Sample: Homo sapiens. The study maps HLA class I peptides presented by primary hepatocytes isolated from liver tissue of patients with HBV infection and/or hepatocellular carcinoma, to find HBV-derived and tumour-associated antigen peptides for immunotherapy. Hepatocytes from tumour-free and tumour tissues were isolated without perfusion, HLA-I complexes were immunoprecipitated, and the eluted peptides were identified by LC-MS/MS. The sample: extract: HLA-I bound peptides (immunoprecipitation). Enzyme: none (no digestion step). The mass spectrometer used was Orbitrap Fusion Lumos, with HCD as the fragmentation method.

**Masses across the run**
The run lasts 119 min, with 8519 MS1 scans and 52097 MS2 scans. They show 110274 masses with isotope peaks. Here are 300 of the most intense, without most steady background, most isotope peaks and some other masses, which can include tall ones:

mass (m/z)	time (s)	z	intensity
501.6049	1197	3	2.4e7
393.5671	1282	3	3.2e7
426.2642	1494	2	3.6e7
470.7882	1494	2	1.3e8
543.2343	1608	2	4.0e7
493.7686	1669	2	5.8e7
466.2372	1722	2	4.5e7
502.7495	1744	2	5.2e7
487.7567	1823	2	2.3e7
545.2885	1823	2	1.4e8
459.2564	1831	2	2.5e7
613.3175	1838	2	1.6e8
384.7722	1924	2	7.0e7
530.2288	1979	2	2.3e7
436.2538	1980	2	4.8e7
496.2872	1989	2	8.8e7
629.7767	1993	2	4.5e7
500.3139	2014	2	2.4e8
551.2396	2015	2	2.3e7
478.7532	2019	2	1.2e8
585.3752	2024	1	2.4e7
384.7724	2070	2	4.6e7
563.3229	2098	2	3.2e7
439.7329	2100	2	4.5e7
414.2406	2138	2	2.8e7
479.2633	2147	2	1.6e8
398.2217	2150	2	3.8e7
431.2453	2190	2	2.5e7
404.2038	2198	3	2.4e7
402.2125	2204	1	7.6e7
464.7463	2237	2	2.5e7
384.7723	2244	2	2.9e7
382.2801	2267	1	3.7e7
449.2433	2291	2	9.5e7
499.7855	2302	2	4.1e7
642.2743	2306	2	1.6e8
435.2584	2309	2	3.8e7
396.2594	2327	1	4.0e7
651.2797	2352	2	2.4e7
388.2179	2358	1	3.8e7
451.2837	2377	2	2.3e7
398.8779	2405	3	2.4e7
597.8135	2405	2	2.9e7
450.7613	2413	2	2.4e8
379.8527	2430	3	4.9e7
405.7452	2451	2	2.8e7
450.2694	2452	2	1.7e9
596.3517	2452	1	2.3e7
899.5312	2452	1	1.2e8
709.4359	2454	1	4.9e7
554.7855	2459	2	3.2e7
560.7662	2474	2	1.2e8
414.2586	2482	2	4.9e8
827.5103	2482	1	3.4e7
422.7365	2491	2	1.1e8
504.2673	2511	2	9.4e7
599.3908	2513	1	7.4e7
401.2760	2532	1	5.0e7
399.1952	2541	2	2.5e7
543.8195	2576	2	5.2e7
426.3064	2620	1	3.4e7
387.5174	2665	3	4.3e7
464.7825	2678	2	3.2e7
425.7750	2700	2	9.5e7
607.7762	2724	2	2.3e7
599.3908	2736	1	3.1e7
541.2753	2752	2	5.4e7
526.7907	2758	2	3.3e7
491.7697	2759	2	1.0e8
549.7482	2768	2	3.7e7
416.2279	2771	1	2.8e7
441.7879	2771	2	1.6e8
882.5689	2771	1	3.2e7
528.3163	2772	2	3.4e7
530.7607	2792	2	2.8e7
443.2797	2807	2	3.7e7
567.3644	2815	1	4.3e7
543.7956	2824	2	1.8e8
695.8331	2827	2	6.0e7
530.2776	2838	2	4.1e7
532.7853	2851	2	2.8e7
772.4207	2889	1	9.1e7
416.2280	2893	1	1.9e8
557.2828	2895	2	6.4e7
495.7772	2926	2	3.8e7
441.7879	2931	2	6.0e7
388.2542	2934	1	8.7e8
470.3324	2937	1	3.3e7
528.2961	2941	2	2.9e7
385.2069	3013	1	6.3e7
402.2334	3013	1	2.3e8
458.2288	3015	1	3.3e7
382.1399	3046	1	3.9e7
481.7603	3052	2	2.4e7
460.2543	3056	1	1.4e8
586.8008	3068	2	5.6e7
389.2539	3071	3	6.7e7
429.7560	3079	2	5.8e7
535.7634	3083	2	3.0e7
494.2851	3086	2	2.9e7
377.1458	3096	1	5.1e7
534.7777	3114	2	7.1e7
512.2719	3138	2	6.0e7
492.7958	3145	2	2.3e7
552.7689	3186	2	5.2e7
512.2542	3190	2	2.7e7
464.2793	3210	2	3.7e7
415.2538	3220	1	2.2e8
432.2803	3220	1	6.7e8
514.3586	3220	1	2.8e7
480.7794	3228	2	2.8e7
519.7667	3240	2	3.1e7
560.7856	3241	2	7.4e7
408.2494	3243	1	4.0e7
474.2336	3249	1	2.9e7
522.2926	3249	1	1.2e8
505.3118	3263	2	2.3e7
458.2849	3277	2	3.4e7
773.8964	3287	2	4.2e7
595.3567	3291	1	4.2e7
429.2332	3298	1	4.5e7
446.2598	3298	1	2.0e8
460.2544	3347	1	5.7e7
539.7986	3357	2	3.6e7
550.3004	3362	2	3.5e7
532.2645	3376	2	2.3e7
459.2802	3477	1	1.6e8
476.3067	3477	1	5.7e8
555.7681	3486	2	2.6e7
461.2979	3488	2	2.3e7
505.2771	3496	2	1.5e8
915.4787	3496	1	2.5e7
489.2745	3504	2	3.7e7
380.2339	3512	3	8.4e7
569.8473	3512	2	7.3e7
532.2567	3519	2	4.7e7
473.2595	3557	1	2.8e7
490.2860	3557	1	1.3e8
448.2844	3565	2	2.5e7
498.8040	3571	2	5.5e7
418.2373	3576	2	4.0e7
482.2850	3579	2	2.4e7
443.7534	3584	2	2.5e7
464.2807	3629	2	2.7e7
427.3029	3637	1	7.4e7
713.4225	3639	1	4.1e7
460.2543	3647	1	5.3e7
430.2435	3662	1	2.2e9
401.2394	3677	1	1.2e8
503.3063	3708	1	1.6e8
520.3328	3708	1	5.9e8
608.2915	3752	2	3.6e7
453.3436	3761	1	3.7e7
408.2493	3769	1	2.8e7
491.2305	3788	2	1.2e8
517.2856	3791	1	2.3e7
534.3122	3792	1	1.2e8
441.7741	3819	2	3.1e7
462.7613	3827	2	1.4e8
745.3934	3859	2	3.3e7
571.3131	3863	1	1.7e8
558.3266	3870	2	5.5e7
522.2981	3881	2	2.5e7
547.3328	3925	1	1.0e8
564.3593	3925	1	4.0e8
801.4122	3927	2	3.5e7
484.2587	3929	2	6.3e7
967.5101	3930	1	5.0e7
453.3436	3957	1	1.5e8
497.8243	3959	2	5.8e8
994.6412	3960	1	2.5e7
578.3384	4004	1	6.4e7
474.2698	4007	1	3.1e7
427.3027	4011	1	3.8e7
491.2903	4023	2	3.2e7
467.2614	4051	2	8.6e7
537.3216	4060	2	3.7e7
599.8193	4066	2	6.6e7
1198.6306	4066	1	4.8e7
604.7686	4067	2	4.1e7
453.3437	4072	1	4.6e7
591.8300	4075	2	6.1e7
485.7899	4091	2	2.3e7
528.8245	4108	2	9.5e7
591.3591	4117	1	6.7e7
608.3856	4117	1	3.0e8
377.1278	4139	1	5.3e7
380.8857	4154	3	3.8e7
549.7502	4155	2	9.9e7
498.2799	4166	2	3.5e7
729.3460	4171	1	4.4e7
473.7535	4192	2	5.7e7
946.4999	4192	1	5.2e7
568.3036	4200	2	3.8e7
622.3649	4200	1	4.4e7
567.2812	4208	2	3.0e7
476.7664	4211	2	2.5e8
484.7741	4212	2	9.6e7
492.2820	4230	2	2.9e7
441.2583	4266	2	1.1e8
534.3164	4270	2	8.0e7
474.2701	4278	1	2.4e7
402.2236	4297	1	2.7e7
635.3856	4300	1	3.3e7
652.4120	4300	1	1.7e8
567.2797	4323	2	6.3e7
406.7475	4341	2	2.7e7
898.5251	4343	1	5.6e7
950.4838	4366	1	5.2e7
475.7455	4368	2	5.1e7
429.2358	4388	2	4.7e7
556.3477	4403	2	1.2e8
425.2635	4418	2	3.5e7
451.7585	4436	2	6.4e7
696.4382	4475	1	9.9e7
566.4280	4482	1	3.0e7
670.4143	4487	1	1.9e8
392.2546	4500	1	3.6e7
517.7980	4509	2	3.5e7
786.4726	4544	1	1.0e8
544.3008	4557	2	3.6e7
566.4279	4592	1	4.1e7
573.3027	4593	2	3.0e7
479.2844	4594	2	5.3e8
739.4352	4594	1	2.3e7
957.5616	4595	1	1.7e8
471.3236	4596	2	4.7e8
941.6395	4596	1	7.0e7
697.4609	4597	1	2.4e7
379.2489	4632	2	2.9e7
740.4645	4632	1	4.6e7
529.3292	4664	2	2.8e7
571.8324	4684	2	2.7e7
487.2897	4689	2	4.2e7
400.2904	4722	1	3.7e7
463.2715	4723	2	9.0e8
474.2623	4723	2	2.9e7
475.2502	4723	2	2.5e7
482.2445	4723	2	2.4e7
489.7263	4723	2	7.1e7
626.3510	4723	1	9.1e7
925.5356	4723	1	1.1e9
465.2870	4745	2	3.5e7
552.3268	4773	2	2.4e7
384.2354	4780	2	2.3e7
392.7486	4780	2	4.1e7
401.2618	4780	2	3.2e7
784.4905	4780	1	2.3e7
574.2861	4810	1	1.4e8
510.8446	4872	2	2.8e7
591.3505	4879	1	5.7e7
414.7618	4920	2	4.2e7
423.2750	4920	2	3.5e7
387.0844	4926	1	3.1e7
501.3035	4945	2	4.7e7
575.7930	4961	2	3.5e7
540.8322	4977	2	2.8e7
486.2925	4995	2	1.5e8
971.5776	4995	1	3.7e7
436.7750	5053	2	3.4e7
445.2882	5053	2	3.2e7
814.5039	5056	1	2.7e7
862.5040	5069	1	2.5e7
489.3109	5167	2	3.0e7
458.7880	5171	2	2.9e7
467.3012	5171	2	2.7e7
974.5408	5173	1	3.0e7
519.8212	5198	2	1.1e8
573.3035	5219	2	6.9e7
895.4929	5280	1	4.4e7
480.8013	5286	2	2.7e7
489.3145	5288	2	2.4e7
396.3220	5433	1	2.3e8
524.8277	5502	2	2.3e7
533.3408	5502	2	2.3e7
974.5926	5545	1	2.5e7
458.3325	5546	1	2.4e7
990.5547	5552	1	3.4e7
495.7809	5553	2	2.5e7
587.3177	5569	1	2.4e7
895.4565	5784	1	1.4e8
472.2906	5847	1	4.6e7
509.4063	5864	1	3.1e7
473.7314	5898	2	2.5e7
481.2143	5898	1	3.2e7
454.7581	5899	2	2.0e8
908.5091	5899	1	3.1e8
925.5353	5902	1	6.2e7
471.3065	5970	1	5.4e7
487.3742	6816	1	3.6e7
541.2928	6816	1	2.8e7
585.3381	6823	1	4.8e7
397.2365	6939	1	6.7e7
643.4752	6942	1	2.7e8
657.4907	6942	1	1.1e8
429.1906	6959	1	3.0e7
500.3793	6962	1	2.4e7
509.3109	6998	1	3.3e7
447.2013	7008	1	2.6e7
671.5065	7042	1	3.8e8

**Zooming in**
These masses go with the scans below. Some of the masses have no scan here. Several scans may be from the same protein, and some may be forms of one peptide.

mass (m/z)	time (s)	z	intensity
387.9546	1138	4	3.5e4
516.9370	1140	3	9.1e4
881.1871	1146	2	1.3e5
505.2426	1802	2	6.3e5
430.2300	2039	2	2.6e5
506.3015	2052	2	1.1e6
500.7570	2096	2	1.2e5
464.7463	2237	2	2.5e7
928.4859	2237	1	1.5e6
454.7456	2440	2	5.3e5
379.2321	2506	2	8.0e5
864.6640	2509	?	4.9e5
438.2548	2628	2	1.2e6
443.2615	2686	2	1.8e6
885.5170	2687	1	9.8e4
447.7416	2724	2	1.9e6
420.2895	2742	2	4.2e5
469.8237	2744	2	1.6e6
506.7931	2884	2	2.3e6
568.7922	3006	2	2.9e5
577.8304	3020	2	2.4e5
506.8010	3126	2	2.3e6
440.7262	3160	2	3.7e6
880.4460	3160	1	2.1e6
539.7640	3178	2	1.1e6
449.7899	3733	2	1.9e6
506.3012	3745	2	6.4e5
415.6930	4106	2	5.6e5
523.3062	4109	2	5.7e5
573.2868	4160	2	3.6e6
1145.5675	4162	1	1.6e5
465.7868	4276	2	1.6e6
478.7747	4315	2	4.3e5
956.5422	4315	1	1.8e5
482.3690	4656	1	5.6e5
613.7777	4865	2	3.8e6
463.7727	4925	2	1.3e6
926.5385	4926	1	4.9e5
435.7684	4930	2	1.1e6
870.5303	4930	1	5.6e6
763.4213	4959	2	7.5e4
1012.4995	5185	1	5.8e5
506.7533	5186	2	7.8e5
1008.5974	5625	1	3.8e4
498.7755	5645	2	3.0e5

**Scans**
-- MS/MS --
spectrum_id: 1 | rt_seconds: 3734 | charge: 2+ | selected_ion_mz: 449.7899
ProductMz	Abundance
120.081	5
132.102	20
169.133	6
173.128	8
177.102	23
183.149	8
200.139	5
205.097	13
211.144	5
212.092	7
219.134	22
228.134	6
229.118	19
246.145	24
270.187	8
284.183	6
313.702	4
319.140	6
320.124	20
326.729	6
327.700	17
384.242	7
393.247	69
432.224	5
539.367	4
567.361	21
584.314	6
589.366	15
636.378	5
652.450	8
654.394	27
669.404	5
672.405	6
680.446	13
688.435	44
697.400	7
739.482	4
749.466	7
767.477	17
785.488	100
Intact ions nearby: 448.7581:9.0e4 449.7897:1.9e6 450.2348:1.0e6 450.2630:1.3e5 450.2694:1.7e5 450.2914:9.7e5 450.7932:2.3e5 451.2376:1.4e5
Ion assignments: 132.102 [y1]; 219.134 [y2]; 589.366 [y5]; 688.435 [y6]; 785.488 [y7]; 393.247 [y7 2+]; 211.144 [b2]; 567.361 [b5]; 284.183 [b5 2+]; 680.446 [b6]; 767.477 [b7]; 384.242 [b7 2+]; 749.466 [b7-H2O]; 183.149 [a2]; 539.367 [a5]; 652.450 [a6]; 739.482 [a7]; 654.394 [PVRTLS internal]
Interpretation: LPVRTLSI, 99%
Source protein: Fibronectin type III domain-containing protein 3B (FNDC3B, Q53EP0)

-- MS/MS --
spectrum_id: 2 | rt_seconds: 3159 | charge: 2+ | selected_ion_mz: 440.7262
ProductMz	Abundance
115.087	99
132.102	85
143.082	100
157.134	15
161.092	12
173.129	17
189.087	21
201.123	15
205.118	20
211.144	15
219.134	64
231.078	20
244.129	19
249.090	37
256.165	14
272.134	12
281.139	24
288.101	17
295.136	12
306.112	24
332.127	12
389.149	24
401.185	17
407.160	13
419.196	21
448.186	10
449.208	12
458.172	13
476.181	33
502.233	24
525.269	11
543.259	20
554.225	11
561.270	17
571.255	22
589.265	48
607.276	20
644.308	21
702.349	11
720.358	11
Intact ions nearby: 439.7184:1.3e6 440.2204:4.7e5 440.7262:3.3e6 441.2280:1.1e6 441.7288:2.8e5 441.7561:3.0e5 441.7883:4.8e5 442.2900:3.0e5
Ion assignments: 132.102 [y1]; 219.134 [y2]; 143.082 [b2]; 256.165 [b3]; 561.270 [b6]; 201.123 [y2-H2O]; 449.208 [y4-H2O]; 607.276 [y6-H2O]; 720.358 [y7-H2O]; 543.259 [b6-H2O]; 644.308 [b7-H2O]; 115.087 [a2]; 161.092 [TS-CO internal]; 189.087 [TS internal]; 231.078 [TM[Oxidation]-H2O internal]; 249.090 [TM[Oxidation] internal]; 288.101 [GTM[Oxidation]-H2O internal]; 306.112 [GTM[Oxidation] internal]; 407.160 [GTM[Oxidation]T internal]; 419.196 [LGTM[Oxidation] internal]
Interpretation: AALGTM[Oxidation]TSL, 99%
Source protein: ATP-binding cassette sub-family G member 1 (ABCG1, P45844)

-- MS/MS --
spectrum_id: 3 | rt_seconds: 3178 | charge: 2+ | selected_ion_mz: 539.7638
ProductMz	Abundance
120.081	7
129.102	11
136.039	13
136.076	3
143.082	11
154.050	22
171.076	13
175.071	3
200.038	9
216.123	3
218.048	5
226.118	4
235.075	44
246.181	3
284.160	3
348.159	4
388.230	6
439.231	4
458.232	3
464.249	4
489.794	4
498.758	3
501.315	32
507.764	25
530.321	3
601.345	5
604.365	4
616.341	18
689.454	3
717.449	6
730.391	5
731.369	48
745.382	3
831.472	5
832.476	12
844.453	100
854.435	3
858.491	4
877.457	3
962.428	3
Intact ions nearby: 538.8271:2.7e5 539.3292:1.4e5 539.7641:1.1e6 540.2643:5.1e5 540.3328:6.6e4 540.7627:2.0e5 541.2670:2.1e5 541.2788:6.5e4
Ion assignments: 388.230 [y3]; 501.315 [y4]; 616.341 [y5]; 731.369 [y6]; 844.453 [y7]; 235.075 [b2]; 348.159 [b3]; 171.076 [b2-CH4SO]; 284.160 [b3-CH4SO]; 507.764 [precursor-CH4SO 2+]
Interpretation: SM[Oxidation]LDDLRNV, 99%
Source protein: Integrin beta-2 (ITGB2, P05107)

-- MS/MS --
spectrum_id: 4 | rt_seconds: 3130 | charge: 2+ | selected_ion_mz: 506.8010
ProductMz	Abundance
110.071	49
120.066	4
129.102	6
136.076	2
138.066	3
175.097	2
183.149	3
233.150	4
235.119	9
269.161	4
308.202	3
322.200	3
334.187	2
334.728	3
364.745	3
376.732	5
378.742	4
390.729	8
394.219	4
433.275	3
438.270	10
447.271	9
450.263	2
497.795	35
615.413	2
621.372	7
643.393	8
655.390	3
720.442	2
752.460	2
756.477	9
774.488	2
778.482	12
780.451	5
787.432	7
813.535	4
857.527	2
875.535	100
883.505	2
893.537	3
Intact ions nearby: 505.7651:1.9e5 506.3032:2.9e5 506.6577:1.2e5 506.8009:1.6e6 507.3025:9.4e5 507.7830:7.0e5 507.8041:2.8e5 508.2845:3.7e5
Ion assignments: 120.066 [y1]; 233.150 [y2]; 615.413 [y5]; 778.482 [y6]; 875.535 [y7]; 438.270 [y7 2+]; 235.119 [b2]; 334.187 [b5 2+]; 780.451 [b6]; 390.729 [b6 2+]; 893.537 [b7]; 447.271 [b7 2+]; 857.527 [y7-H2O]; 752.460 [a6]; 497.795 [precursor-H2O 2+]; 643.393 [PYRLI internal]; 756.477 [PYRLIL internal]; 110.071 [immonium H]; 136.076 [immonium Y]
Interpretation: HPYRLILT, 99%
Source protein: Non-receptor tyrosine-protein kinase TYK2 (TYK2, P29597)

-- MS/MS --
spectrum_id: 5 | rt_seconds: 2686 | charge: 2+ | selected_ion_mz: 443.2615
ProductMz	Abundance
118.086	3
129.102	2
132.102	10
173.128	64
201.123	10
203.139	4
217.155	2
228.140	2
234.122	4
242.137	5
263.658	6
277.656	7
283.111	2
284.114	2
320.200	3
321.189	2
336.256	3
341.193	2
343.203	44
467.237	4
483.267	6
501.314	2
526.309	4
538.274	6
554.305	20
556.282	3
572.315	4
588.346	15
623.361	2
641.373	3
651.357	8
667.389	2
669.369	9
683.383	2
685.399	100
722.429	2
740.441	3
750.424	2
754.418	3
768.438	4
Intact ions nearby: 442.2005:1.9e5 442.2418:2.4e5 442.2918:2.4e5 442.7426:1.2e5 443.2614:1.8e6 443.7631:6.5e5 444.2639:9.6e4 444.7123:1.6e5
Ion assignments: 132.102 [y1]; 203.139 [y2]; 501.314 [y5]; 588.346 [y6]; 685.399 [y7]; 343.203 [y7 2+]; 201.123 [b2]; 683.383 [b7]; 754.418 [b8]; 667.389 [y7-H2O]; 173.128 [a2]; 341.193 [PSR internal]; 483.267 [PSRAA internal]; 554.305 [PSRAAA internal]
Interpretation: SLPSRAAAL, 99%
Source protein: Non-receptor tyrosine-protein kinase TYK2 (TYK2, P29597)

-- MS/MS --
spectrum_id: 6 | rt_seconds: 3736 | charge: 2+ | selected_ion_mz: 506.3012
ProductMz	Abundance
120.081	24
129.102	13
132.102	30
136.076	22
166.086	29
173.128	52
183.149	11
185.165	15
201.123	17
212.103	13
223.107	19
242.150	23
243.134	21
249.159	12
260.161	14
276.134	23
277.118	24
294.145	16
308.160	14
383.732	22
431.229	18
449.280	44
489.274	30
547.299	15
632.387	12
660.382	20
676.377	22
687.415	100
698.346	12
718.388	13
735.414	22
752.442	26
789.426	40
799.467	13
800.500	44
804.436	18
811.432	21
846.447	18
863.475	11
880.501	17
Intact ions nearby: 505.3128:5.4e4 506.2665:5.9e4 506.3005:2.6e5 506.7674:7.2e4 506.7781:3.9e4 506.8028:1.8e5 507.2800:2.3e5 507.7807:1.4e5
Ion assignments: 132.102 [y1]; 260.161 [y2]; 687.415 [y6]; 800.500 [y7]; 449.280 [y8 2+]; 212.103 [b2]; 752.442 [b7]; 880.501 [b8]; 242.150 [y2-H2O]; 243.134 [y2-NH3]; 308.160 [b3-NH3]; 735.414 [b7-NH3]; 863.475 [b8-NH3]
Interpretation: NPISRLAQI, 99%
Source protein: Double-stranded RNA-binding protein Staufen homolog 1 (STAU1, O95793) (or a close relative)

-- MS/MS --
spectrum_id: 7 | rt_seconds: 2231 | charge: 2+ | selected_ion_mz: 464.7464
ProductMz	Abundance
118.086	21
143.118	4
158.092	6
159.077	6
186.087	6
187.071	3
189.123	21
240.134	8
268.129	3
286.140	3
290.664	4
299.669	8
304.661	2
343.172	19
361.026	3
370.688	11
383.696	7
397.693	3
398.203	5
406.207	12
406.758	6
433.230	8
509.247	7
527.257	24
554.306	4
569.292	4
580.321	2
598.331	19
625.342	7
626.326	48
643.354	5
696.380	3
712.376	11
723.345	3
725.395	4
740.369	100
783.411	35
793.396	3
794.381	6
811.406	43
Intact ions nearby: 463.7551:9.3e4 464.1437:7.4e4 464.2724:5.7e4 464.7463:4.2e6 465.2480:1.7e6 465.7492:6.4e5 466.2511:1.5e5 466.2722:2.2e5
Ion assignments: 118.086 [y1]; 189.123 [y2]; 187.071 [b2]; 343.172 [b3]; 527.257 [b5]; 626.326 [b6]; 740.369 [b7]; 370.688 [b7 2+]; 811.406 [b8]; 406.207 [b8 2+]; 286.140 [y3-NH3]; 569.292 [y6-NH3]; 725.395 [y7-NH3]; 509.247 [b5-H2O]; 304.661 [b6-H2O 2+]; 723.345 [b7-NH3]; 793.396 [b8-H2O]; 794.381 [b8-NH3]; 397.693 [b8-NH3 2+]; 159.077 [a2]; 598.331 [a6]; 712.376 [a7]; 783.411 [a8]; 158.092 [NA-CO internal]; 186.087 [NA internal]; 398.203 [PSVN internal]
Interpretation: DARPSVNAV, 99%
Source protein: Myotubularin (MTM1, Q13496) (or a close relative)

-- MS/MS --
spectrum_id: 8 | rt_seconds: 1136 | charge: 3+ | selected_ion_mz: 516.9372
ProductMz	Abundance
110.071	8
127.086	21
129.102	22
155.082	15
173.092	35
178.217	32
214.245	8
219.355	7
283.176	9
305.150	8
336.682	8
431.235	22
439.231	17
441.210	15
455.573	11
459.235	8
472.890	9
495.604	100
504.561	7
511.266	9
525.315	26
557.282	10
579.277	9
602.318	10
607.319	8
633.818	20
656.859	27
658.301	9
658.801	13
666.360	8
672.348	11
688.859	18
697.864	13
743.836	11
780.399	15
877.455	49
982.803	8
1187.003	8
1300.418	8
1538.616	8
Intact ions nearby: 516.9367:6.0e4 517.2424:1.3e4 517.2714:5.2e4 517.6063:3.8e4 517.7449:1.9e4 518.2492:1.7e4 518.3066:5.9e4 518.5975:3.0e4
Ion assignments: 173.092 [y2]; 441.210 [y6]; 666.360 [y8]; 780.399 [y10]; 877.455 [y11]; 439.231 [y11 2+]; 633.818 [y15 2+]; 697.864 [y16 2+]; 155.082 [b2]; 283.176 [b3]; 525.315 [b6]; 672.348 [b7]; 336.682 [b7 2+]; 688.859 [b16 2+]; 127.086 [a2]; 495.604 [precursor-CH4SO 3+]; 511.266 [precursor-NH3 3+]
Interpretation: GPKGGKM[Oxidation]PGGPKPGGGPG, 90%
Source protein: Splicing factor, proline- and glutamine-rich (SFPQ, P23246)

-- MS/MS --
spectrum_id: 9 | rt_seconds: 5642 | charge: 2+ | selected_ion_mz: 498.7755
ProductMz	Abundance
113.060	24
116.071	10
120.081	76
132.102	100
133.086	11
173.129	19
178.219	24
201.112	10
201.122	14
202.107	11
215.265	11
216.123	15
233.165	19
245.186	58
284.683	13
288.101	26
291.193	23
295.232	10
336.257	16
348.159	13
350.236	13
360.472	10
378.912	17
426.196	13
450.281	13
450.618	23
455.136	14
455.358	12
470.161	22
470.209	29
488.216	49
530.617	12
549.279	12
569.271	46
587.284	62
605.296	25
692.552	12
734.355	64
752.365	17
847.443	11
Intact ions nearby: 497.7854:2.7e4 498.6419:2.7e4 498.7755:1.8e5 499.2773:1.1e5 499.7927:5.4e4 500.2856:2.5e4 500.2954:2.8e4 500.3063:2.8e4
Ion assignments: 132.102 [y1]; 245.186 [y2]; 201.122 [b2]; 348.159 [b3]; 605.296 [b6]; 752.365 [b7]; 488.216 [b5-H2O]; 587.284 [b6-H2O]; 734.355 [b7-H2O]; 847.443 [b8-H2O]; 173.129 [a2]; 120.081 [immonium F]
Interpretation: SLM[Oxidation]GTVFLL, 90%
Source protein: Sphingomyelin synthase-related protein 1 (SAMD8, Q96LT4)

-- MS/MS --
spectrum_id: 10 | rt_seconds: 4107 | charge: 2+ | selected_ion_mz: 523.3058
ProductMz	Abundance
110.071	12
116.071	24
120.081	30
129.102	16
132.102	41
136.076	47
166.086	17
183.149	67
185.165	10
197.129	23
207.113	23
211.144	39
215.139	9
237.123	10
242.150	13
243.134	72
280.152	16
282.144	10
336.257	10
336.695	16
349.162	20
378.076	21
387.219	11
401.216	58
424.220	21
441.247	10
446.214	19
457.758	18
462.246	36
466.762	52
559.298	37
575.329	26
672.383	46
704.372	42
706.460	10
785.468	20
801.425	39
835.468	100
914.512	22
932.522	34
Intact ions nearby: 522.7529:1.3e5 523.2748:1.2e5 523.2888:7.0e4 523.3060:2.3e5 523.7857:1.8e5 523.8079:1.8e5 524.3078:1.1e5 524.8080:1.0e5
Ion assignments: 132.102 [y1]; 835.468 [y7]; 932.522 [y8]; 466.762 [y8 2+]; 211.144 [b2]; 559.298 [b5]; 280.152 [b5 2+]; 672.383 [b6]; 336.695 [b6 2+]; 785.468 [b7]; 914.512 [b8]; 457.758 [b8 2+]; 243.134 [y2-H2O]; 183.149 [a2]; 349.162 [PNH internal]; 446.214 [PPNH internal]; 462.246 [PNHI internal]; 575.329 [PNHIL internal]; 704.372 [PNHILE internal]; 110.071 [immonium H]
Interpretation: LPPNHILEI, 99%
Source protein: Non-receptor tyrosine-protein kinase TYK2 (TYK2, P29597)

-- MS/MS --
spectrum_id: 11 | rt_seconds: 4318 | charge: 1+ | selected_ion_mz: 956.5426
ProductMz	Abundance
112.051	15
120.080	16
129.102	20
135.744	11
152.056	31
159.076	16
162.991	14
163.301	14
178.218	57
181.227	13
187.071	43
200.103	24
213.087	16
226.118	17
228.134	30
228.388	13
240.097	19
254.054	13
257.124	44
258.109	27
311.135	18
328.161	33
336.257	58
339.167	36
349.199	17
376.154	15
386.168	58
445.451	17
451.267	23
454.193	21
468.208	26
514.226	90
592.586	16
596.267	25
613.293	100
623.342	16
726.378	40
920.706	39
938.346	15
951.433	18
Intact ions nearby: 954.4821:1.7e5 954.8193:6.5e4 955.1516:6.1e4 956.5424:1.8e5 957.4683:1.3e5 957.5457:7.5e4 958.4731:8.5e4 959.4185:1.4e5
Ion assignments: 187.071 [b2]; 258.109 [b3]; 386.168 [b4]; 514.226 [b5]; 613.293 [b6]; 726.378 [b7]; 596.267 [b6-NH3]; 159.076 [a2]; 328.161 [AQQ internal]
Interpretation: DAAQQVILV, 99%
Source protein: Fibronectin type III domain-containing protein 3B (FNDC3B, Q53EP0)

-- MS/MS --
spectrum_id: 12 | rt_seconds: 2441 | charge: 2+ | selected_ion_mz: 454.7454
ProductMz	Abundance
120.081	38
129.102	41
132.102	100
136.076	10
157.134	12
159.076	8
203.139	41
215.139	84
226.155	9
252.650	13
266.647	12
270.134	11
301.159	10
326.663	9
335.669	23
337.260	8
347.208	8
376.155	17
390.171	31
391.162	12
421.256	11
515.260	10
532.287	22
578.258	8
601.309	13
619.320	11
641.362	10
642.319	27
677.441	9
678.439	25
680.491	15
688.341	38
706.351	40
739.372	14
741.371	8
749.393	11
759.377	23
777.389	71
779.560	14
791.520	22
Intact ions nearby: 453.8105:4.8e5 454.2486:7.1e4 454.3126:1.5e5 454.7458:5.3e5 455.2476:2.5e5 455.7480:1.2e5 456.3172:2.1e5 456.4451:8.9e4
Ion assignments: 132.102 [y1]; 203.139 [y2]; 347.208 [b3]; 532.287 [b5]; 266.647 [b5 2+]; 619.320 [b6]; 706.351 [b7]; 777.389 [b8]; 515.260 [b5-NH3]; 601.309 [b6-H2O]; 301.159 [b6-H2O 2+]; 688.341 [b7-H2O]; 759.377 [b8-H2O]; 749.393 [a8]; 159.076 [SA internal]; 120.081 [immonium F]
Interpretation: KAFGQSSAL, 99%
Source protein: Zinc finger protein 358 (ZNF358, Q9NW07)

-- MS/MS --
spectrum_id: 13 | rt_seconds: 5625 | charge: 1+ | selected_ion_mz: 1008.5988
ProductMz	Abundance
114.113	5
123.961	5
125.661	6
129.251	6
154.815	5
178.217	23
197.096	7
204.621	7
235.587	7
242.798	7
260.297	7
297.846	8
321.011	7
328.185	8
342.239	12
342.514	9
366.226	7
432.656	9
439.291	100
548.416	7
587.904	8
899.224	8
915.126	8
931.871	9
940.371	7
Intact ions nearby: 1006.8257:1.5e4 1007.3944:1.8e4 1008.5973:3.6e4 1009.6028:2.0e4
Ion assignments: 342.239 [y3]; 439.291 [y4]; 328.185 [b3]
Interpretation: VLDELPPLI, 90%
Source protein: Cullin-associated NEDD8-dissociated protein 1 (CAND1, Q86VP6)

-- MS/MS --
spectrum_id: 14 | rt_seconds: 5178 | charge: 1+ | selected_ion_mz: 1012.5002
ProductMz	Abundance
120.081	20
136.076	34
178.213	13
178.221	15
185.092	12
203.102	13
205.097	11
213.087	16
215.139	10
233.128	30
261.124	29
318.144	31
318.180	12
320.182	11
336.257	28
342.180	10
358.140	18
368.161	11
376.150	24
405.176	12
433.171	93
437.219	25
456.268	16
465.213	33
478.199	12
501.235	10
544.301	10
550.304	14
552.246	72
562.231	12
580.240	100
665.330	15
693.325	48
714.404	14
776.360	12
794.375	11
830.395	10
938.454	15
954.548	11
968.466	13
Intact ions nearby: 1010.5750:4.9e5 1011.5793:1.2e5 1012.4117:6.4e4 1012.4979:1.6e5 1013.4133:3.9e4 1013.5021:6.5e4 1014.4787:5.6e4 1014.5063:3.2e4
Ion assignments: 320.182 [y3]; 213.087 [b2]; 376.150 [b3]; 433.171 [b4]; 580.240 [b5]; 693.325 [b6]; 794.375 [b7]; 562.231 [b5-H2O]; 776.360 [b7-H2O]; 185.092 [a2]; 405.176 [a4]; 552.246 [a5]; 665.330 [a6]; 203.102 [TT internal]; 205.097 [GF internal]; 215.139 [LT internal]; 233.128 [PY-CO internal]; 261.124 [PY internal]; 318.144 [PYG internal]; 318.180 [GFL internal]; 368.161 [YGF internal]; 465.213 [PYGF internal]; 120.081 [immonium F]; 136.076 [immonium Y]
Interpretation: DPYGFLTTV, 99%
Source protein: Small integral membrane protein 15 (SMIM15, Q7Z3B0)

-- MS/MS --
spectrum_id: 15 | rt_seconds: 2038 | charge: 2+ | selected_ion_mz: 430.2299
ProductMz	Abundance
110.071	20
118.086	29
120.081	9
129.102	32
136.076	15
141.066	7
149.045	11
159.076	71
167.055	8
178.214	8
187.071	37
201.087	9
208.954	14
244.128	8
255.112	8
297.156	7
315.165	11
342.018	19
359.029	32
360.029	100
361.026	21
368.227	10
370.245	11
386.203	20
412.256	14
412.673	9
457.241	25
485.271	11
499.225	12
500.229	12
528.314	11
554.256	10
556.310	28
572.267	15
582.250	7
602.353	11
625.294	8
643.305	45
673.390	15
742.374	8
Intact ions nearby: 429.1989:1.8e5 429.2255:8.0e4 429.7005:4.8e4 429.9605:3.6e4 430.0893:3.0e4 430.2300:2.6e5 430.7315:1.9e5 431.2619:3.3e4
Ion assignments: 118.086 [y1]; 602.353 [y6]; 673.390 [y7]; 187.071 [b2]; 572.267 [b6]; 643.305 [b7]; 742.374 [b8]; 554.256 [b6-H2O]; 625.294 [b7-H2O]; 159.076 [a2]; 315.165 [ADK internal]; 370.245 [KAAV internal]; 386.203 [AADK internal]
Interpretation: DAADKAAVV, 99%
Source protein: Heterogeneous nuclear ribonucleoprotein A0 (HNRNPA0, Q13151)

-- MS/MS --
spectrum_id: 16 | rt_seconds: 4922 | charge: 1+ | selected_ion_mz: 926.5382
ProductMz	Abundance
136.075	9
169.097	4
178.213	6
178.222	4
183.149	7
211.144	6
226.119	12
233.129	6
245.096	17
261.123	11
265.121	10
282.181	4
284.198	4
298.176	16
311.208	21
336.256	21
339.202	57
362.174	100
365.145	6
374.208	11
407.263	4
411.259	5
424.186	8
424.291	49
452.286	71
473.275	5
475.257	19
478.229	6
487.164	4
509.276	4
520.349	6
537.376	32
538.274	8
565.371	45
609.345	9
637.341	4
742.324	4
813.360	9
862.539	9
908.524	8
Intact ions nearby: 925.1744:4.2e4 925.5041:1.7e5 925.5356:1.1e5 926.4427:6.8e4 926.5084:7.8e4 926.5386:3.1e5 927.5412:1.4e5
Ion assignments: 265.121 [y2]; 362.174 [y3]; 475.257 [y4]; 211.144 [b2]; 282.181 [b3]; 339.202 [b4]; 452.286 [b5]; 565.371 [b6]; 298.176 [y3-CH4SO]; 411.259 [y4-CH4SO]; 183.149 [a2]; 311.208 [a4]; 424.291 [a5]; 537.376 [a6]; 862.539 [precursor-CH4SO]; 908.524 [precursor-H2O]; 169.097 [PA internal]; 226.119 [PAG internal]; 245.096 [PM[Oxidation] internal]; 284.198 [GIL internal]
Interpretation: LPAGILPM[Oxidation]V, 99%
Source protein: Double-stranded RNA-binding protein Staufen homolog 1 (STAU1, O95793)

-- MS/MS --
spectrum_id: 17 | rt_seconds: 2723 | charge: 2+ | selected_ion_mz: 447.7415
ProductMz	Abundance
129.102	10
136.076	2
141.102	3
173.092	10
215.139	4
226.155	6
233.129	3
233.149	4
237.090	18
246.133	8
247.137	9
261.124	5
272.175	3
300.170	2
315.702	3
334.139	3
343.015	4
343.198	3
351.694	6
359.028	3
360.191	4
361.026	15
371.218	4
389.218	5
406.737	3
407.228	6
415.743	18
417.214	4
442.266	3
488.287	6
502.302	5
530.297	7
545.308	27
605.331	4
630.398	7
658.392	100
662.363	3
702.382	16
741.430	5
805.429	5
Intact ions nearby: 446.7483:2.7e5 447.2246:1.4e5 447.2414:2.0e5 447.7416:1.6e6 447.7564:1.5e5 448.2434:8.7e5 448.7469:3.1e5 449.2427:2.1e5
Ion assignments: 237.090 [y2]; 226.155 [b2]; 389.218 [b3]; 488.287 [b4]; 545.308 [b5]; 658.392 [b6]; 805.429 [b7]; 173.092 [y2-CH4SO]; 343.198 [y4-CH4SO]; 442.266 [y5-CH4SO]; 605.331 [y6-CH4SO]; 702.382 [y7-CH4SO]; 741.430 [b7-CH4SO]; 630.398 [a6]; 415.743 [precursor-CH4SO 2+]; 233.129 [PY-CO internal]; 261.124 [PY internal]; 360.191 [PYV internal]; 417.214 [PYVG internal]; 530.297 [PYVGL internal]; 136.076 [immonium Y]
Interpretation: KPYVGLM[Oxidation]A, 99%
Source protein: Cytochrome P450 4A11 (CYP4A11, Q02928) (or a close relative)

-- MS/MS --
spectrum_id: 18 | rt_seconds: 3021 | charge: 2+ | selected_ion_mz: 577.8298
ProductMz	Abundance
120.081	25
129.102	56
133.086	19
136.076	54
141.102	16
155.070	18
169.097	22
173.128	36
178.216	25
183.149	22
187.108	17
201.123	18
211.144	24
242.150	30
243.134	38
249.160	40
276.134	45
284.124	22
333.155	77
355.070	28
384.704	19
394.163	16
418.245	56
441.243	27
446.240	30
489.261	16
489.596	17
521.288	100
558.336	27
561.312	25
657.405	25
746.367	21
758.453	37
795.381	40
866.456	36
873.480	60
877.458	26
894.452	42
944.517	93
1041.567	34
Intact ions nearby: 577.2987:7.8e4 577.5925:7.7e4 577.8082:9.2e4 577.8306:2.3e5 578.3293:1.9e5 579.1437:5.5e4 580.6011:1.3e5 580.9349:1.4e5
Ion assignments: 558.336 [y5]; 657.405 [y6]; 758.453 [y7]; 873.480 [y8]; 944.517 [y9]; 1041.567 [y10]; 521.288 [y10 2+]; 211.144 [b2]; 441.243 [b8 2+]; 183.149 [a2]; 284.124 [PAD internal]
Interpretation: LPADTVQRIAA, 99%
Source protein: Kynureninase (KYNU, Q16719)

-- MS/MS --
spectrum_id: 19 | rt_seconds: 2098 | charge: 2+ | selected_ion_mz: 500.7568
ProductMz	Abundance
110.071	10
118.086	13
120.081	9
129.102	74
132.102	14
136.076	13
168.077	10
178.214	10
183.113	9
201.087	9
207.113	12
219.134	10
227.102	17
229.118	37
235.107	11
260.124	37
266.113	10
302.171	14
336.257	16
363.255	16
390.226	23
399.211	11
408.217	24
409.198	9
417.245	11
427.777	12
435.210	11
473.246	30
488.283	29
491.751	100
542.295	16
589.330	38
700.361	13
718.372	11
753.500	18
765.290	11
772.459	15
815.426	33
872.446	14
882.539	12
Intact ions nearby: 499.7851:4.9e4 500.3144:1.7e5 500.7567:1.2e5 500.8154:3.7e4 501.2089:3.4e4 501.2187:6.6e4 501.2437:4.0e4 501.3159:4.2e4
Ion assignments: 132.102 [y1]; 417.245 [y3]; 488.283 [y4]; 589.330 [y5]; 718.372 [y6]; 815.426 [y7]; 408.217 [y7 2+]; 872.446 [y8]; 435.210 [b8 2+]; 700.361 [y6-H2O]; 399.211 [y7-H2O 2+]; 168.077 [b2-H2O]; 266.113 [b3-NH3]; 491.751 [precursor-H2O 2+]; 227.102 [PE internal]
Interpretation: QGPETAREL, 99%
Source protein: Glycerol-3-phosphate dehydrogenase [NAD(+)], cytoplasmic (GPD1, P21695)

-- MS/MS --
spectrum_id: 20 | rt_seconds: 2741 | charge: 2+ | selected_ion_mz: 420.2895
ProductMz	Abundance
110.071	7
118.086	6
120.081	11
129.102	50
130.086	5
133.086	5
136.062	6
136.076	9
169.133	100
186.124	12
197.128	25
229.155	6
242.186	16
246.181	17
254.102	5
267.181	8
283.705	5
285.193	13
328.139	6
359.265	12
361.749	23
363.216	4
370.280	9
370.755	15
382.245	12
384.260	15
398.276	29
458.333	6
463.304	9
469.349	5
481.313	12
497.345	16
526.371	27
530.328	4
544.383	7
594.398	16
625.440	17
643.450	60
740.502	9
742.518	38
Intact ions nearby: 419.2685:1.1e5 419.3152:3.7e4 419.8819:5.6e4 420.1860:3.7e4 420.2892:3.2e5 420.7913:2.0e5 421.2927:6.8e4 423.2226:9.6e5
Ion assignments: 118.086 [y1]; 246.181 [y2]; 359.265 [y3]; 458.333 [y4]; 643.450 [y6]; 742.518 [y7]; 197.128 [b2]; 382.245 [b4]; 481.313 [b5]; 594.398 [b6]; 361.749 [b7 2+]; 229.155 [y2-NH3]; 463.304 [b5-H2O]; 169.133 [a2]; 186.124 [GK internal]; 242.186 [LK internal]; 285.193 [VGK internal]; 384.260 [VGKV internal]; 398.276 [GKVL internal]; 469.349 [KVLK internal]
Interpretation: PVGKVLKV, 99%
Source protein: E3 ubiquitin-protein ligase UBR5 (UBR5, O95071)

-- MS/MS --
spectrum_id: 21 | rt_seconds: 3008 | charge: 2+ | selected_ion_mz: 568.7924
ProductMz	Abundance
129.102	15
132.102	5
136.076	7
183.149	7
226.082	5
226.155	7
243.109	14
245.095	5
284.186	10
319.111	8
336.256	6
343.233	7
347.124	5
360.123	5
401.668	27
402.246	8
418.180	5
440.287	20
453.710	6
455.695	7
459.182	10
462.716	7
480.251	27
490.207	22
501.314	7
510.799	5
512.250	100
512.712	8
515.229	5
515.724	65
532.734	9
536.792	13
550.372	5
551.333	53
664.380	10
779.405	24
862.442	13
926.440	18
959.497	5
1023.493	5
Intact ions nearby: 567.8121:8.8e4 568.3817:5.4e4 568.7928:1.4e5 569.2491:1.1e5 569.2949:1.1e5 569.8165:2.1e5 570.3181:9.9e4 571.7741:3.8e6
Ion assignments: 402.246 [y3]; 501.314 [y4]; 664.380 [y5]; 779.405 [y6]; 926.440 [y7]; 1023.493 [y8]; 512.250 [y8 2+]; 862.442 [y7-CH4SO]; 959.497 [y8-CH4SO]; 480.251 [y8-CH4SO 2+]; 183.149 [a2]; 536.792 [precursor-CH4SO 2+]; 360.123 [PM[Oxidation]D internal]; 136.076 [immonium Y]
Interpretation: LPM[Oxidation]DYVQRV, 99%
Source protein: Phenylalanine--tRNA ligase alpha subunit (FARSA, Q9Y285)

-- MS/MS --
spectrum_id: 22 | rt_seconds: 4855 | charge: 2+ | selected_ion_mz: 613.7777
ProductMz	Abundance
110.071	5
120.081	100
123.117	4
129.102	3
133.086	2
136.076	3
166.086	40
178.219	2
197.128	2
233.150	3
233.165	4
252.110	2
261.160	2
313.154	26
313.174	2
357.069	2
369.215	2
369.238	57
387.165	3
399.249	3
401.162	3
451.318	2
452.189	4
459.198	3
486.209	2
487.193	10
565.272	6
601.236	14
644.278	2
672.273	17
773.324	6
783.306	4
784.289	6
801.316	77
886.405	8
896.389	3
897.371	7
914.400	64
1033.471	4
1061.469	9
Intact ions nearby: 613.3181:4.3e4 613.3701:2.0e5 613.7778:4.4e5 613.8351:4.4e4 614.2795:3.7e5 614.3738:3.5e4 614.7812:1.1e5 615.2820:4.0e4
Ion assignments: 166.086 [y1]; 313.154 [y2]; 487.193 [b4]; 601.236 [b5]; 672.273 [b6]; 801.316 [b7]; 401.162 [b7 2+]; 914.400 [b8]; 1061.469 [b9]; 783.306 [b7-H2O]; 784.289 [b7-NH3]; 896.389 [b8-H2O]; 897.371 [b8-NH3]; 459.198 [a4]; 644.278 [a6]; 773.324 [a7]; 886.405 [a8]; 1033.471 [a9]; 233.165 [LF-CO internal]; 252.110 [HN internal]; 261.160 [LF internal]; 452.189 [HNAE internal]; 486.209 [AYHN internal]; 110.071 [immonium H]; 120.081 [immonium F]; 136.076 [immonium Y]
Interpretation: DAYHNAELFF, 99%
Source protein: Myotubularin (MTM1, Q13496)

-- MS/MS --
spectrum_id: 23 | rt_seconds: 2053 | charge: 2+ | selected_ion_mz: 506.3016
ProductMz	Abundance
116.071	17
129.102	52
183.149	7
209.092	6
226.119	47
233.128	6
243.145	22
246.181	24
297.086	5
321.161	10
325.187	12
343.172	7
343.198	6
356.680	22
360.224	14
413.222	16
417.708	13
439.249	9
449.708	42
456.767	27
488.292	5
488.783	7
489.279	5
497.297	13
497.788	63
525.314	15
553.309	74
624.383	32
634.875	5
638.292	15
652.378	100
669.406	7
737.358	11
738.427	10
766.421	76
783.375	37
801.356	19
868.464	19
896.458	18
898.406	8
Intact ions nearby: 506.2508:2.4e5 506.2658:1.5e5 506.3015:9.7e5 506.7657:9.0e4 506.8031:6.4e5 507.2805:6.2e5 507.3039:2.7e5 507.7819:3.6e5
Ion assignments: 246.181 [y2]; 360.224 [y3]; 343.172 [b3]; 553.309 [b5]; 652.378 [b6]; 766.421 [b7]; 343.198 [y3-NH3]; 439.249 [b8-NH3 2+]; 525.314 [a5]; 624.383 [a6]; 738.427 [a7]; 497.297 [precursor-H2O 2+]; 497.788 [precursor-NH3 2+]; 243.145 [NK internal]
Interpretation: RDAPIVNKV, 99%
Source protein: Fibronectin (FN1, P02751)

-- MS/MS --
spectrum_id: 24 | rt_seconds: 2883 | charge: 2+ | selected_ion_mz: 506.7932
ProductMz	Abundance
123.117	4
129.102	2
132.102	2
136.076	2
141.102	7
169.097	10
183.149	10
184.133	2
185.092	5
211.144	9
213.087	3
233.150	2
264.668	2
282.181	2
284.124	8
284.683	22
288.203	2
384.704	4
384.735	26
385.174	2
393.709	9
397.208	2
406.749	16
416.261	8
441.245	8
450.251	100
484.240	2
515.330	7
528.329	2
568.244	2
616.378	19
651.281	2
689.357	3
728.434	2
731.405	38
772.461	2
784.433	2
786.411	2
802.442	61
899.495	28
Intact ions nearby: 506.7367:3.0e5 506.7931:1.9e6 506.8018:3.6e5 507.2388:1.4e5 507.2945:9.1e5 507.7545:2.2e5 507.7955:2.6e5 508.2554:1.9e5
Relative to scan 18, the neutral mass is about 142.07 Da lighter. The peaks in common include that scan's b2 and b8 2+. Shifted by that mass: scan 18's y5 to 416.261 (y3 here), y6 to 515.330 (y4 here), y7 to 616.378 (y5 here), y8 to 731.405 (y6 here), y9 to 802.442 (y7 here).
Ion assignments: 132.102 [y1]; 288.203 [y2]; 416.261 [y3]; 515.330 [y4]; 616.378 [y5]; 731.405 [y6]; 802.442 [y7]; 899.495 [y8]; 450.251 [y8 2+]; 211.144 [b2]; 282.181 [b3]; 397.208 [b4]; 441.245 [b8 2+]; 784.433 [y7-H2O]; 183.149 [a2]; 141.102 [PA-CO internal]; 169.097 [PA internal]; 284.124 [PAD internal]; 385.174 [PADT internal]; 484.240 [PADTV internal]
Interpretation: LPADTVQRI, 99%
Source protein: Kynureninase (KYNU, Q16719)

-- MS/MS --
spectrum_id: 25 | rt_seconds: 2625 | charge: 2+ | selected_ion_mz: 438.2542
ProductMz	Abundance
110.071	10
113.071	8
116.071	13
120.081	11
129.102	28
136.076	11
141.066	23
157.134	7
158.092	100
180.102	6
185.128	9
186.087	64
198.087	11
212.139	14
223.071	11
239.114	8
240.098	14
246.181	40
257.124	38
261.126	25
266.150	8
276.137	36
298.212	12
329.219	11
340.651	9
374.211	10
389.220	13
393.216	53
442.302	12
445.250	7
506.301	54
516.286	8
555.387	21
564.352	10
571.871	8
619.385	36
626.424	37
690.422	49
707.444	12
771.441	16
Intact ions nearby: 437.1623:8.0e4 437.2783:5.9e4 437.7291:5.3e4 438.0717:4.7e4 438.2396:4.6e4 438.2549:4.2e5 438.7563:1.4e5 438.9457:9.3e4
Ion assignments: 246.181 [y2]; 393.216 [y3]; 506.301 [y4]; 619.385 [y5]; 690.422 [y6]; 186.087 [b2]; 257.124 [b3]; 329.219 [y3-CH4SO]; 442.302 [y4-CH4SO]; 555.387 [y5-CH4SO]; 626.424 [y6-CH4SO]; 239.114 [b3-H2O]; 240.098 [b3-NH3]; 158.092 [a2]; 157.134 [AI-CO internal]; 185.128 [AI internal]; 261.126 [IM[Oxidation] internal]; 276.137 [M[Oxidation]K internal]; 298.212 [AII internal]; 374.211 [IIM[Oxidation] internal]; 389.220 [IM[Oxidation]K internal]; 445.250 [AIIM[Oxidation] internal]
Interpretation: NAAIIM[Oxidation]KV, 99%
Source protein: Glia maturation factor gamma (GMFG, O60234)

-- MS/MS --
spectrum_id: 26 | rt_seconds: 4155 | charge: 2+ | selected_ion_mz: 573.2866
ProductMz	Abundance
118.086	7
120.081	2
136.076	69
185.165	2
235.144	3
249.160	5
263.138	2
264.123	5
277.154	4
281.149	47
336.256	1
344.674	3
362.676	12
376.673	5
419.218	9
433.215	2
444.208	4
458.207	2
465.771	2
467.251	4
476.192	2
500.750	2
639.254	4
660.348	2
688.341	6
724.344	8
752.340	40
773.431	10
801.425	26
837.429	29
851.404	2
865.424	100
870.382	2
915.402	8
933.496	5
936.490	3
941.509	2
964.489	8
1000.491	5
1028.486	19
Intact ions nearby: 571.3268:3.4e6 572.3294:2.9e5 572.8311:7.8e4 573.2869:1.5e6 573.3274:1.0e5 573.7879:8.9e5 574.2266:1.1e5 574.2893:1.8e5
Ion assignments: 118.086 [y1]; 281.149 [y2]; 941.509 [y7]; 476.192 [b4]; 639.254 [b5]; 752.340 [b6]; 376.673 [b6 2+]; 865.424 [b7]; 433.215 [b7 2+]; 1028.486 [b8]; 263.138 [y2-H2O]; 688.341 [b6-CH4SO]; 801.425 [b7-CH4SO]; 964.489 [b8-CH4SO]; 724.344 [a6]; 837.429 [a7]; 1000.491 [a8]; 249.160 [YL-CO internal]; 277.154 [YL internal]; 136.076 [immonium Y]
Interpretation: GM[Oxidation]DRYLIYV, 99%
Source protein: Integrin beta-2 (ITGB2, P05107)

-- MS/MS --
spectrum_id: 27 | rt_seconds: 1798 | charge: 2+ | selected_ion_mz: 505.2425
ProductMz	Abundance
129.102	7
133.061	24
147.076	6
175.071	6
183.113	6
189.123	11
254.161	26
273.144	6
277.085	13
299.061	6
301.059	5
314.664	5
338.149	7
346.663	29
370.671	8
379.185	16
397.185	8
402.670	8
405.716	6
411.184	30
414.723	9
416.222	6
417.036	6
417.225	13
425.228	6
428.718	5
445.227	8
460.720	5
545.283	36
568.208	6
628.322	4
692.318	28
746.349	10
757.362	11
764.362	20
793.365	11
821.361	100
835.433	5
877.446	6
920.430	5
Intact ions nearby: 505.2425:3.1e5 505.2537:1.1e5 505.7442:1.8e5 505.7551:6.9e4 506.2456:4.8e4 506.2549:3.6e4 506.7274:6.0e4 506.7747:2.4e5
Ion assignments: 189.123 [y2]; 254.161 [b2]; 417.225 [b3]; 545.283 [b4]; 273.144 [b4 2+]; 692.318 [b5]; 346.663 [b5 2+]; 821.361 [b6]; 411.184 [b6 2+]; 920.430 [b7]; 460.720 [b7 2+]; 628.322 [b5-CH4SO]; 338.149 [b5-NH3 2+]; 757.362 [b6-CH4SO]; 402.670 [b6-NH3 2+]; 793.365 [a6]; 277.085 [M[Oxidation]E internal]; 568.208 [YQM[Oxidation]E internal]
Interpretation: RPYQM[Oxidation]EVA, 99%
Source protein: Interferon-induced helicase C domain-containing protein 1 (IFIH1, Q9BYX4)

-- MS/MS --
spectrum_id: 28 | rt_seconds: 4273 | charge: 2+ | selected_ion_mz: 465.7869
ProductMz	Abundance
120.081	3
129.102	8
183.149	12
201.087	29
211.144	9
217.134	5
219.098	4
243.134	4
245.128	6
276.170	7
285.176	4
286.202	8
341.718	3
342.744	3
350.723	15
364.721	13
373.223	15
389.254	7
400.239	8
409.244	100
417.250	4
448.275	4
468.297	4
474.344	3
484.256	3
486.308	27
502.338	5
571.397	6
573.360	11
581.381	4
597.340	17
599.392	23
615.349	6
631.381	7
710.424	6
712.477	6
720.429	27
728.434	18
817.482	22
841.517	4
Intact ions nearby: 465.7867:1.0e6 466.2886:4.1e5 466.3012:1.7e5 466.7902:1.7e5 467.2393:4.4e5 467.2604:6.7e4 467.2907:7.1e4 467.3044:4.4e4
Ion assignments: 219.098 [y2]; 573.360 [y5]; 720.429 [y6]; 817.482 [y7]; 409.244 [y7 2+]; 211.144 [b2]; 486.308 [b4]; 599.392 [b5]; 712.477 [b6]; 841.517 [b7]; 201.087 [y2-H2O]; 400.239 [y7-H2O 2+]; 468.297 [b4-H2O]; 581.381 [b5-H2O]; 183.149 [a2]; 571.397 [a5]; 217.134 [PF-CO internal]; 243.134 [IE internal]; 245.128 [PF internal]; 276.170 [FK internal]; 373.223 [PFK internal]; 389.254 [FKI internal]; 502.338 [FKII internal]; 728.434 [PFKIIE internal]; 120.081 [immonium F]
Interpretation: LPFKIIEA, 99%
Source protein: Free fatty acid receptor 2 (FFAR2, O15552)

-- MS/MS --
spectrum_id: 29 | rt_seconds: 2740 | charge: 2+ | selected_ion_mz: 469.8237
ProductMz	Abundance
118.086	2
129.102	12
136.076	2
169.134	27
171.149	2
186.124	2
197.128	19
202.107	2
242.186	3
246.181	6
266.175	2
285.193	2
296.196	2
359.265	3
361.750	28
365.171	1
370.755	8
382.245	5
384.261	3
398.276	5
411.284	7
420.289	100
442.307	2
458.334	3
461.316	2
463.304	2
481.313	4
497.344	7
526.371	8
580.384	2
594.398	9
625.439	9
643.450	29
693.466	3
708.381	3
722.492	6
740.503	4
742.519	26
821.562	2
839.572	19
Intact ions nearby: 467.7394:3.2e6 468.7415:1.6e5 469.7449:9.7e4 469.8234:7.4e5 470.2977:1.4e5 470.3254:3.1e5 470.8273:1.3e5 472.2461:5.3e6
Relative to scan 20, this peptide measures about 99.07 Da heavier. The peaks in common include scan 20's y1, y2, y3, y4, y6 and y7. Shifted by that mass, divided by the ion's charge: that scan's b2 to 296.196 (b3 here), b4 to 481.313 (b5 here), b5 to 580.384 (b6 here), b6 to 693.466 (b7 here), b7 2+ to 411.284 (b8 2+ here).
Ion assignments: 118.086 [y1]; 246.181 [y2]; 359.265 [y3]; 458.334 [y4]; 643.450 [y6]; 742.519 [y7]; 839.572 [y8]; 420.289 [y8 2+]; 197.128 [b2]; 296.196 [b3]; 481.313 [b5]; 580.384 [b6]; 693.466 [b7]; 821.562 [b8]; 411.284 [b8 2+]; 463.304 [b5-H2O]; 169.134 [a2]; 186.124 [GK internal]; 242.186 [LK internal]; 285.193 [VGK internal]; 382.245 [PVGK internal]; 384.261 [VGKV internal]; 398.276 [GKVL internal]; 594.398 [PVGKVL internal]
Interpretation: VPVGKVLKV, 99%
Source protein: E3 ubiquitin-protein ligase UBR5 (UBR5, O95071)

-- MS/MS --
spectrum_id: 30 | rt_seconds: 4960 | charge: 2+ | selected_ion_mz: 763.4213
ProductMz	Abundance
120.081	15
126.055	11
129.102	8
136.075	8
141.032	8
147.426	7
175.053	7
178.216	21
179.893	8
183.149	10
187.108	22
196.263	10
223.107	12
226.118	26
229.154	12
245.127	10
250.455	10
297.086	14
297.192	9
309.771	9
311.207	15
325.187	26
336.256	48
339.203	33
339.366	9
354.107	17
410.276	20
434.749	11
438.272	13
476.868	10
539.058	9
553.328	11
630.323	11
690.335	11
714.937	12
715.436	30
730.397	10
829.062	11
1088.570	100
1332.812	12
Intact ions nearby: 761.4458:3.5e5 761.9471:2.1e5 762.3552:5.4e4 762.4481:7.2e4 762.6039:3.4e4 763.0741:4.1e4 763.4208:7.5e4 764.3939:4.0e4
Ion assignments: none made
Interpretation: no confident match

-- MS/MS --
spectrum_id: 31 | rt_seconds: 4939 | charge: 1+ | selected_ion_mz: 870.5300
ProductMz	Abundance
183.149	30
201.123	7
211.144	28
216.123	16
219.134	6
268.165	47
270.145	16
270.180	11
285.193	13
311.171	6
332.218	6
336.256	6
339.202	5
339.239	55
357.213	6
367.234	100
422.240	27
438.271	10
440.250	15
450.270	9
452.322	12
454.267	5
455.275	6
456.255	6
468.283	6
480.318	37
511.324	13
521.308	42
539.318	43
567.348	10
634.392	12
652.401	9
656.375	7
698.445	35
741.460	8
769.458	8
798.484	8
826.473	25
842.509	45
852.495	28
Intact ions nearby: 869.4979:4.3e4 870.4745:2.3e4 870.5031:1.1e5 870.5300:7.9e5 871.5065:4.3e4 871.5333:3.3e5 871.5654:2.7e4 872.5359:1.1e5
Ion assignments: 219.134 [y2]; 332.218 [y3]; 698.445 [y7]; 270.145 [b3]; 440.250 [b5]; 539.318 [b6]; 652.401 [b7]; 201.123 [y2-H2O]; 422.240 [b5-H2O]; 521.308 [b6-H2O]; 634.392 [b7-H2O]; 511.324 [a6]; 268.165 [PIG internal]; 270.180 [IGV internal]; 339.202 [APIG internal]; 357.213 [GVIS internal]; 367.234 [PIGV internal]; 480.318 [PIGVI internal]; 567.348 [PIGVIS internal]
Interpretation: TAPIGVISL, 99%
Source protein: Fatty acid hydroxylase domain-containing protein 2 (FAXDC2, Q96IV6)

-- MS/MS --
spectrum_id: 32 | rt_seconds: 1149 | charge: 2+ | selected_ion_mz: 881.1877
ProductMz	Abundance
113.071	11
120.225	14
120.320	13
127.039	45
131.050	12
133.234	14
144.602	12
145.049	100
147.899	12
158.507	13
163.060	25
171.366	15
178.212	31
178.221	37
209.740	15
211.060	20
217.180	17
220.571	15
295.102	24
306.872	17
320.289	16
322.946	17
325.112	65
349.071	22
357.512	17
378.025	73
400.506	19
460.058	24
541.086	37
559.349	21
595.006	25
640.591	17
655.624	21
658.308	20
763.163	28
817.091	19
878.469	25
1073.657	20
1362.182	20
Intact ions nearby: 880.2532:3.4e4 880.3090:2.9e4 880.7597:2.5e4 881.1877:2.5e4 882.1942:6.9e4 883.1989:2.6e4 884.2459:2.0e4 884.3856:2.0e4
Ion assignments: none made
Interpretation: no reliable match

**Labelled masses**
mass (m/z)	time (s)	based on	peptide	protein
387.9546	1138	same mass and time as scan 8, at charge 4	GPKGGKM[Oxidation]PGGPKPGGGPG	SFPQ
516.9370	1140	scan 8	GPKGGKM[Oxidation]PGGPKPGGGPG	SFPQ
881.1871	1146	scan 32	not assigned	-
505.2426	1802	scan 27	RPYQM[Oxidation]EVA	IFIH1
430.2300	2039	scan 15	DAADKAAVV	HNRNPA0
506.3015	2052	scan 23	RDAPIVNKV	FN1
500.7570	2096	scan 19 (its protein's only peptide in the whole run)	QGPETAREL	GPD1 (rests on one peptide)
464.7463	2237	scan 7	DARPSVNAV	MTM1 (or a close relative)
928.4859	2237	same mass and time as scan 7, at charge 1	DARPSVNAV	MTM1 (or a close relative)
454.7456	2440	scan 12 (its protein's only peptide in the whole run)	KAFGQSSAL	ZNF358 (rests on one peptide)
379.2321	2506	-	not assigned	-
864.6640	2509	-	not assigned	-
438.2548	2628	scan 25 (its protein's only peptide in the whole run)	NAAIIM[Oxidation]KV	GMFG (rests on one peptide)
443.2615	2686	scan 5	SLPSRAAAL	TYK2
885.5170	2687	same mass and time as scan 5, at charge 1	SLPSRAAAL	TYK2
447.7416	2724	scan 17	KPYVGLM[Oxidation]A	CYP4A11 (or a close relative)
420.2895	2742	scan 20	PVGKVLKV	UBR5
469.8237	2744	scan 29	VPVGKVLKV	UBR5
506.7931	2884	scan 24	LPADTVQRI	KYNU
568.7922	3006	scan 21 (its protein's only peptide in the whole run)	LPM[Oxidation]DYVQRV	FARSA (rests on one peptide)
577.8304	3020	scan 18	LPADTVQRIAA	KYNU
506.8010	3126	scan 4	HPYRLILT	TYK2
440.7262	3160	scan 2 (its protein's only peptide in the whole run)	AALGTM[Oxidation]TSL	ABCG1 (rests on one peptide)
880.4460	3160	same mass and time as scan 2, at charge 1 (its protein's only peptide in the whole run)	AALGTM[Oxidation]TSL	ABCG1 (rests on one peptide)
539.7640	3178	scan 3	SM[Oxidation]LDDLRNV	ITGB2
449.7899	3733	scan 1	LPVRTLSI	FNDC3B
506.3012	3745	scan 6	NPISRLAQI	STAU1 (or a close relative)
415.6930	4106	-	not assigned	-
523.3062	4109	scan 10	LPPNHILEI	TYK2
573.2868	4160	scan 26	GM[Oxidation]DRYLIYV	ITGB2
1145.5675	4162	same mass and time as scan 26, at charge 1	GM[Oxidation]DRYLIYV	ITGB2
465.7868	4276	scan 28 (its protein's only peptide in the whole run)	LPFKIIEA	FFAR2 (rests on one peptide)
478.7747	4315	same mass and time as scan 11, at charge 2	DAAQQVILV	FNDC3B
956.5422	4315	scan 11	DAAQQVILV	FNDC3B
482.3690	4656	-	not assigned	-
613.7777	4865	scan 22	DAYHNAELFF	MTM1
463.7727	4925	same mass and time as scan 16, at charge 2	LPAGILPM[Oxidation]V	STAU1
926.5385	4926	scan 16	LPAGILPM[Oxidation]V	STAU1
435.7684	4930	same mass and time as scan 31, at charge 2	TAPIGVISL	FAXDC2
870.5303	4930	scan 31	TAPIGVISL	FAXDC2
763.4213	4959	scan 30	not assigned	-
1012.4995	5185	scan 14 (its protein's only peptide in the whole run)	DPYGFLTTV	SMIM15 (rests on one peptide)
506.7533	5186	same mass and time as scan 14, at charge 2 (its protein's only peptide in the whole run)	DPYGFLTTV	SMIM15 (rests on one peptide)
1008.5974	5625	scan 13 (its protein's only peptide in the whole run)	VLDELPPLI	CAND1 (rests on one peptide)
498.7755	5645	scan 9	SLM[Oxidation]GTVFLL	SAMD8

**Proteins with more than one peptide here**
- Scans 1 and 11: 2 peptides of Fibronectin type III domain-containing protein 3B (FNDC3B, Q53EP0). These scans cover residues 33-41 and 662-669 of its 1204 residues.
- Scans 3 and 26: 2 peptides of Integrin beta-2 (ITGB2, P05107). These scans cover residues 138-146 and 681-689 of its 769 residues.
- Scans 4, 5 and 10: 3 peptides of Non-receptor tyrosine-protein kinase TYK2 (TYK2, P29597). These scans cover residues 85-93, 406-414 and 479-486 of its 1187 residues.
- Scans 6 and 16: 2 peptides of Double-stranded RNA-binding protein Staufen homolog 1 (STAU1, O95793). These scans cover residues 286-294 and 413-421 of its 577 residues. 1 of the peptides could also come from a close relative.
- Scans 7 and 22: 2 peptides of Myotubularin (MTM1, Q13496). These scans cover residues 278-286 and 299-308 of its 603 residues. 1 of the peptides could also come from a close relative.
- Scans 18 and 24: 2 peptides of Kynureninase (KYNU, Q16719). These scans cover residues 8-18 of its 465 residues.
- Scans 20 and 29: 2 peptides of E3 ubiquitin-protein ligase UBR5 (UBR5, O95071). These scans cover residues 665-673 of its 2799 residues.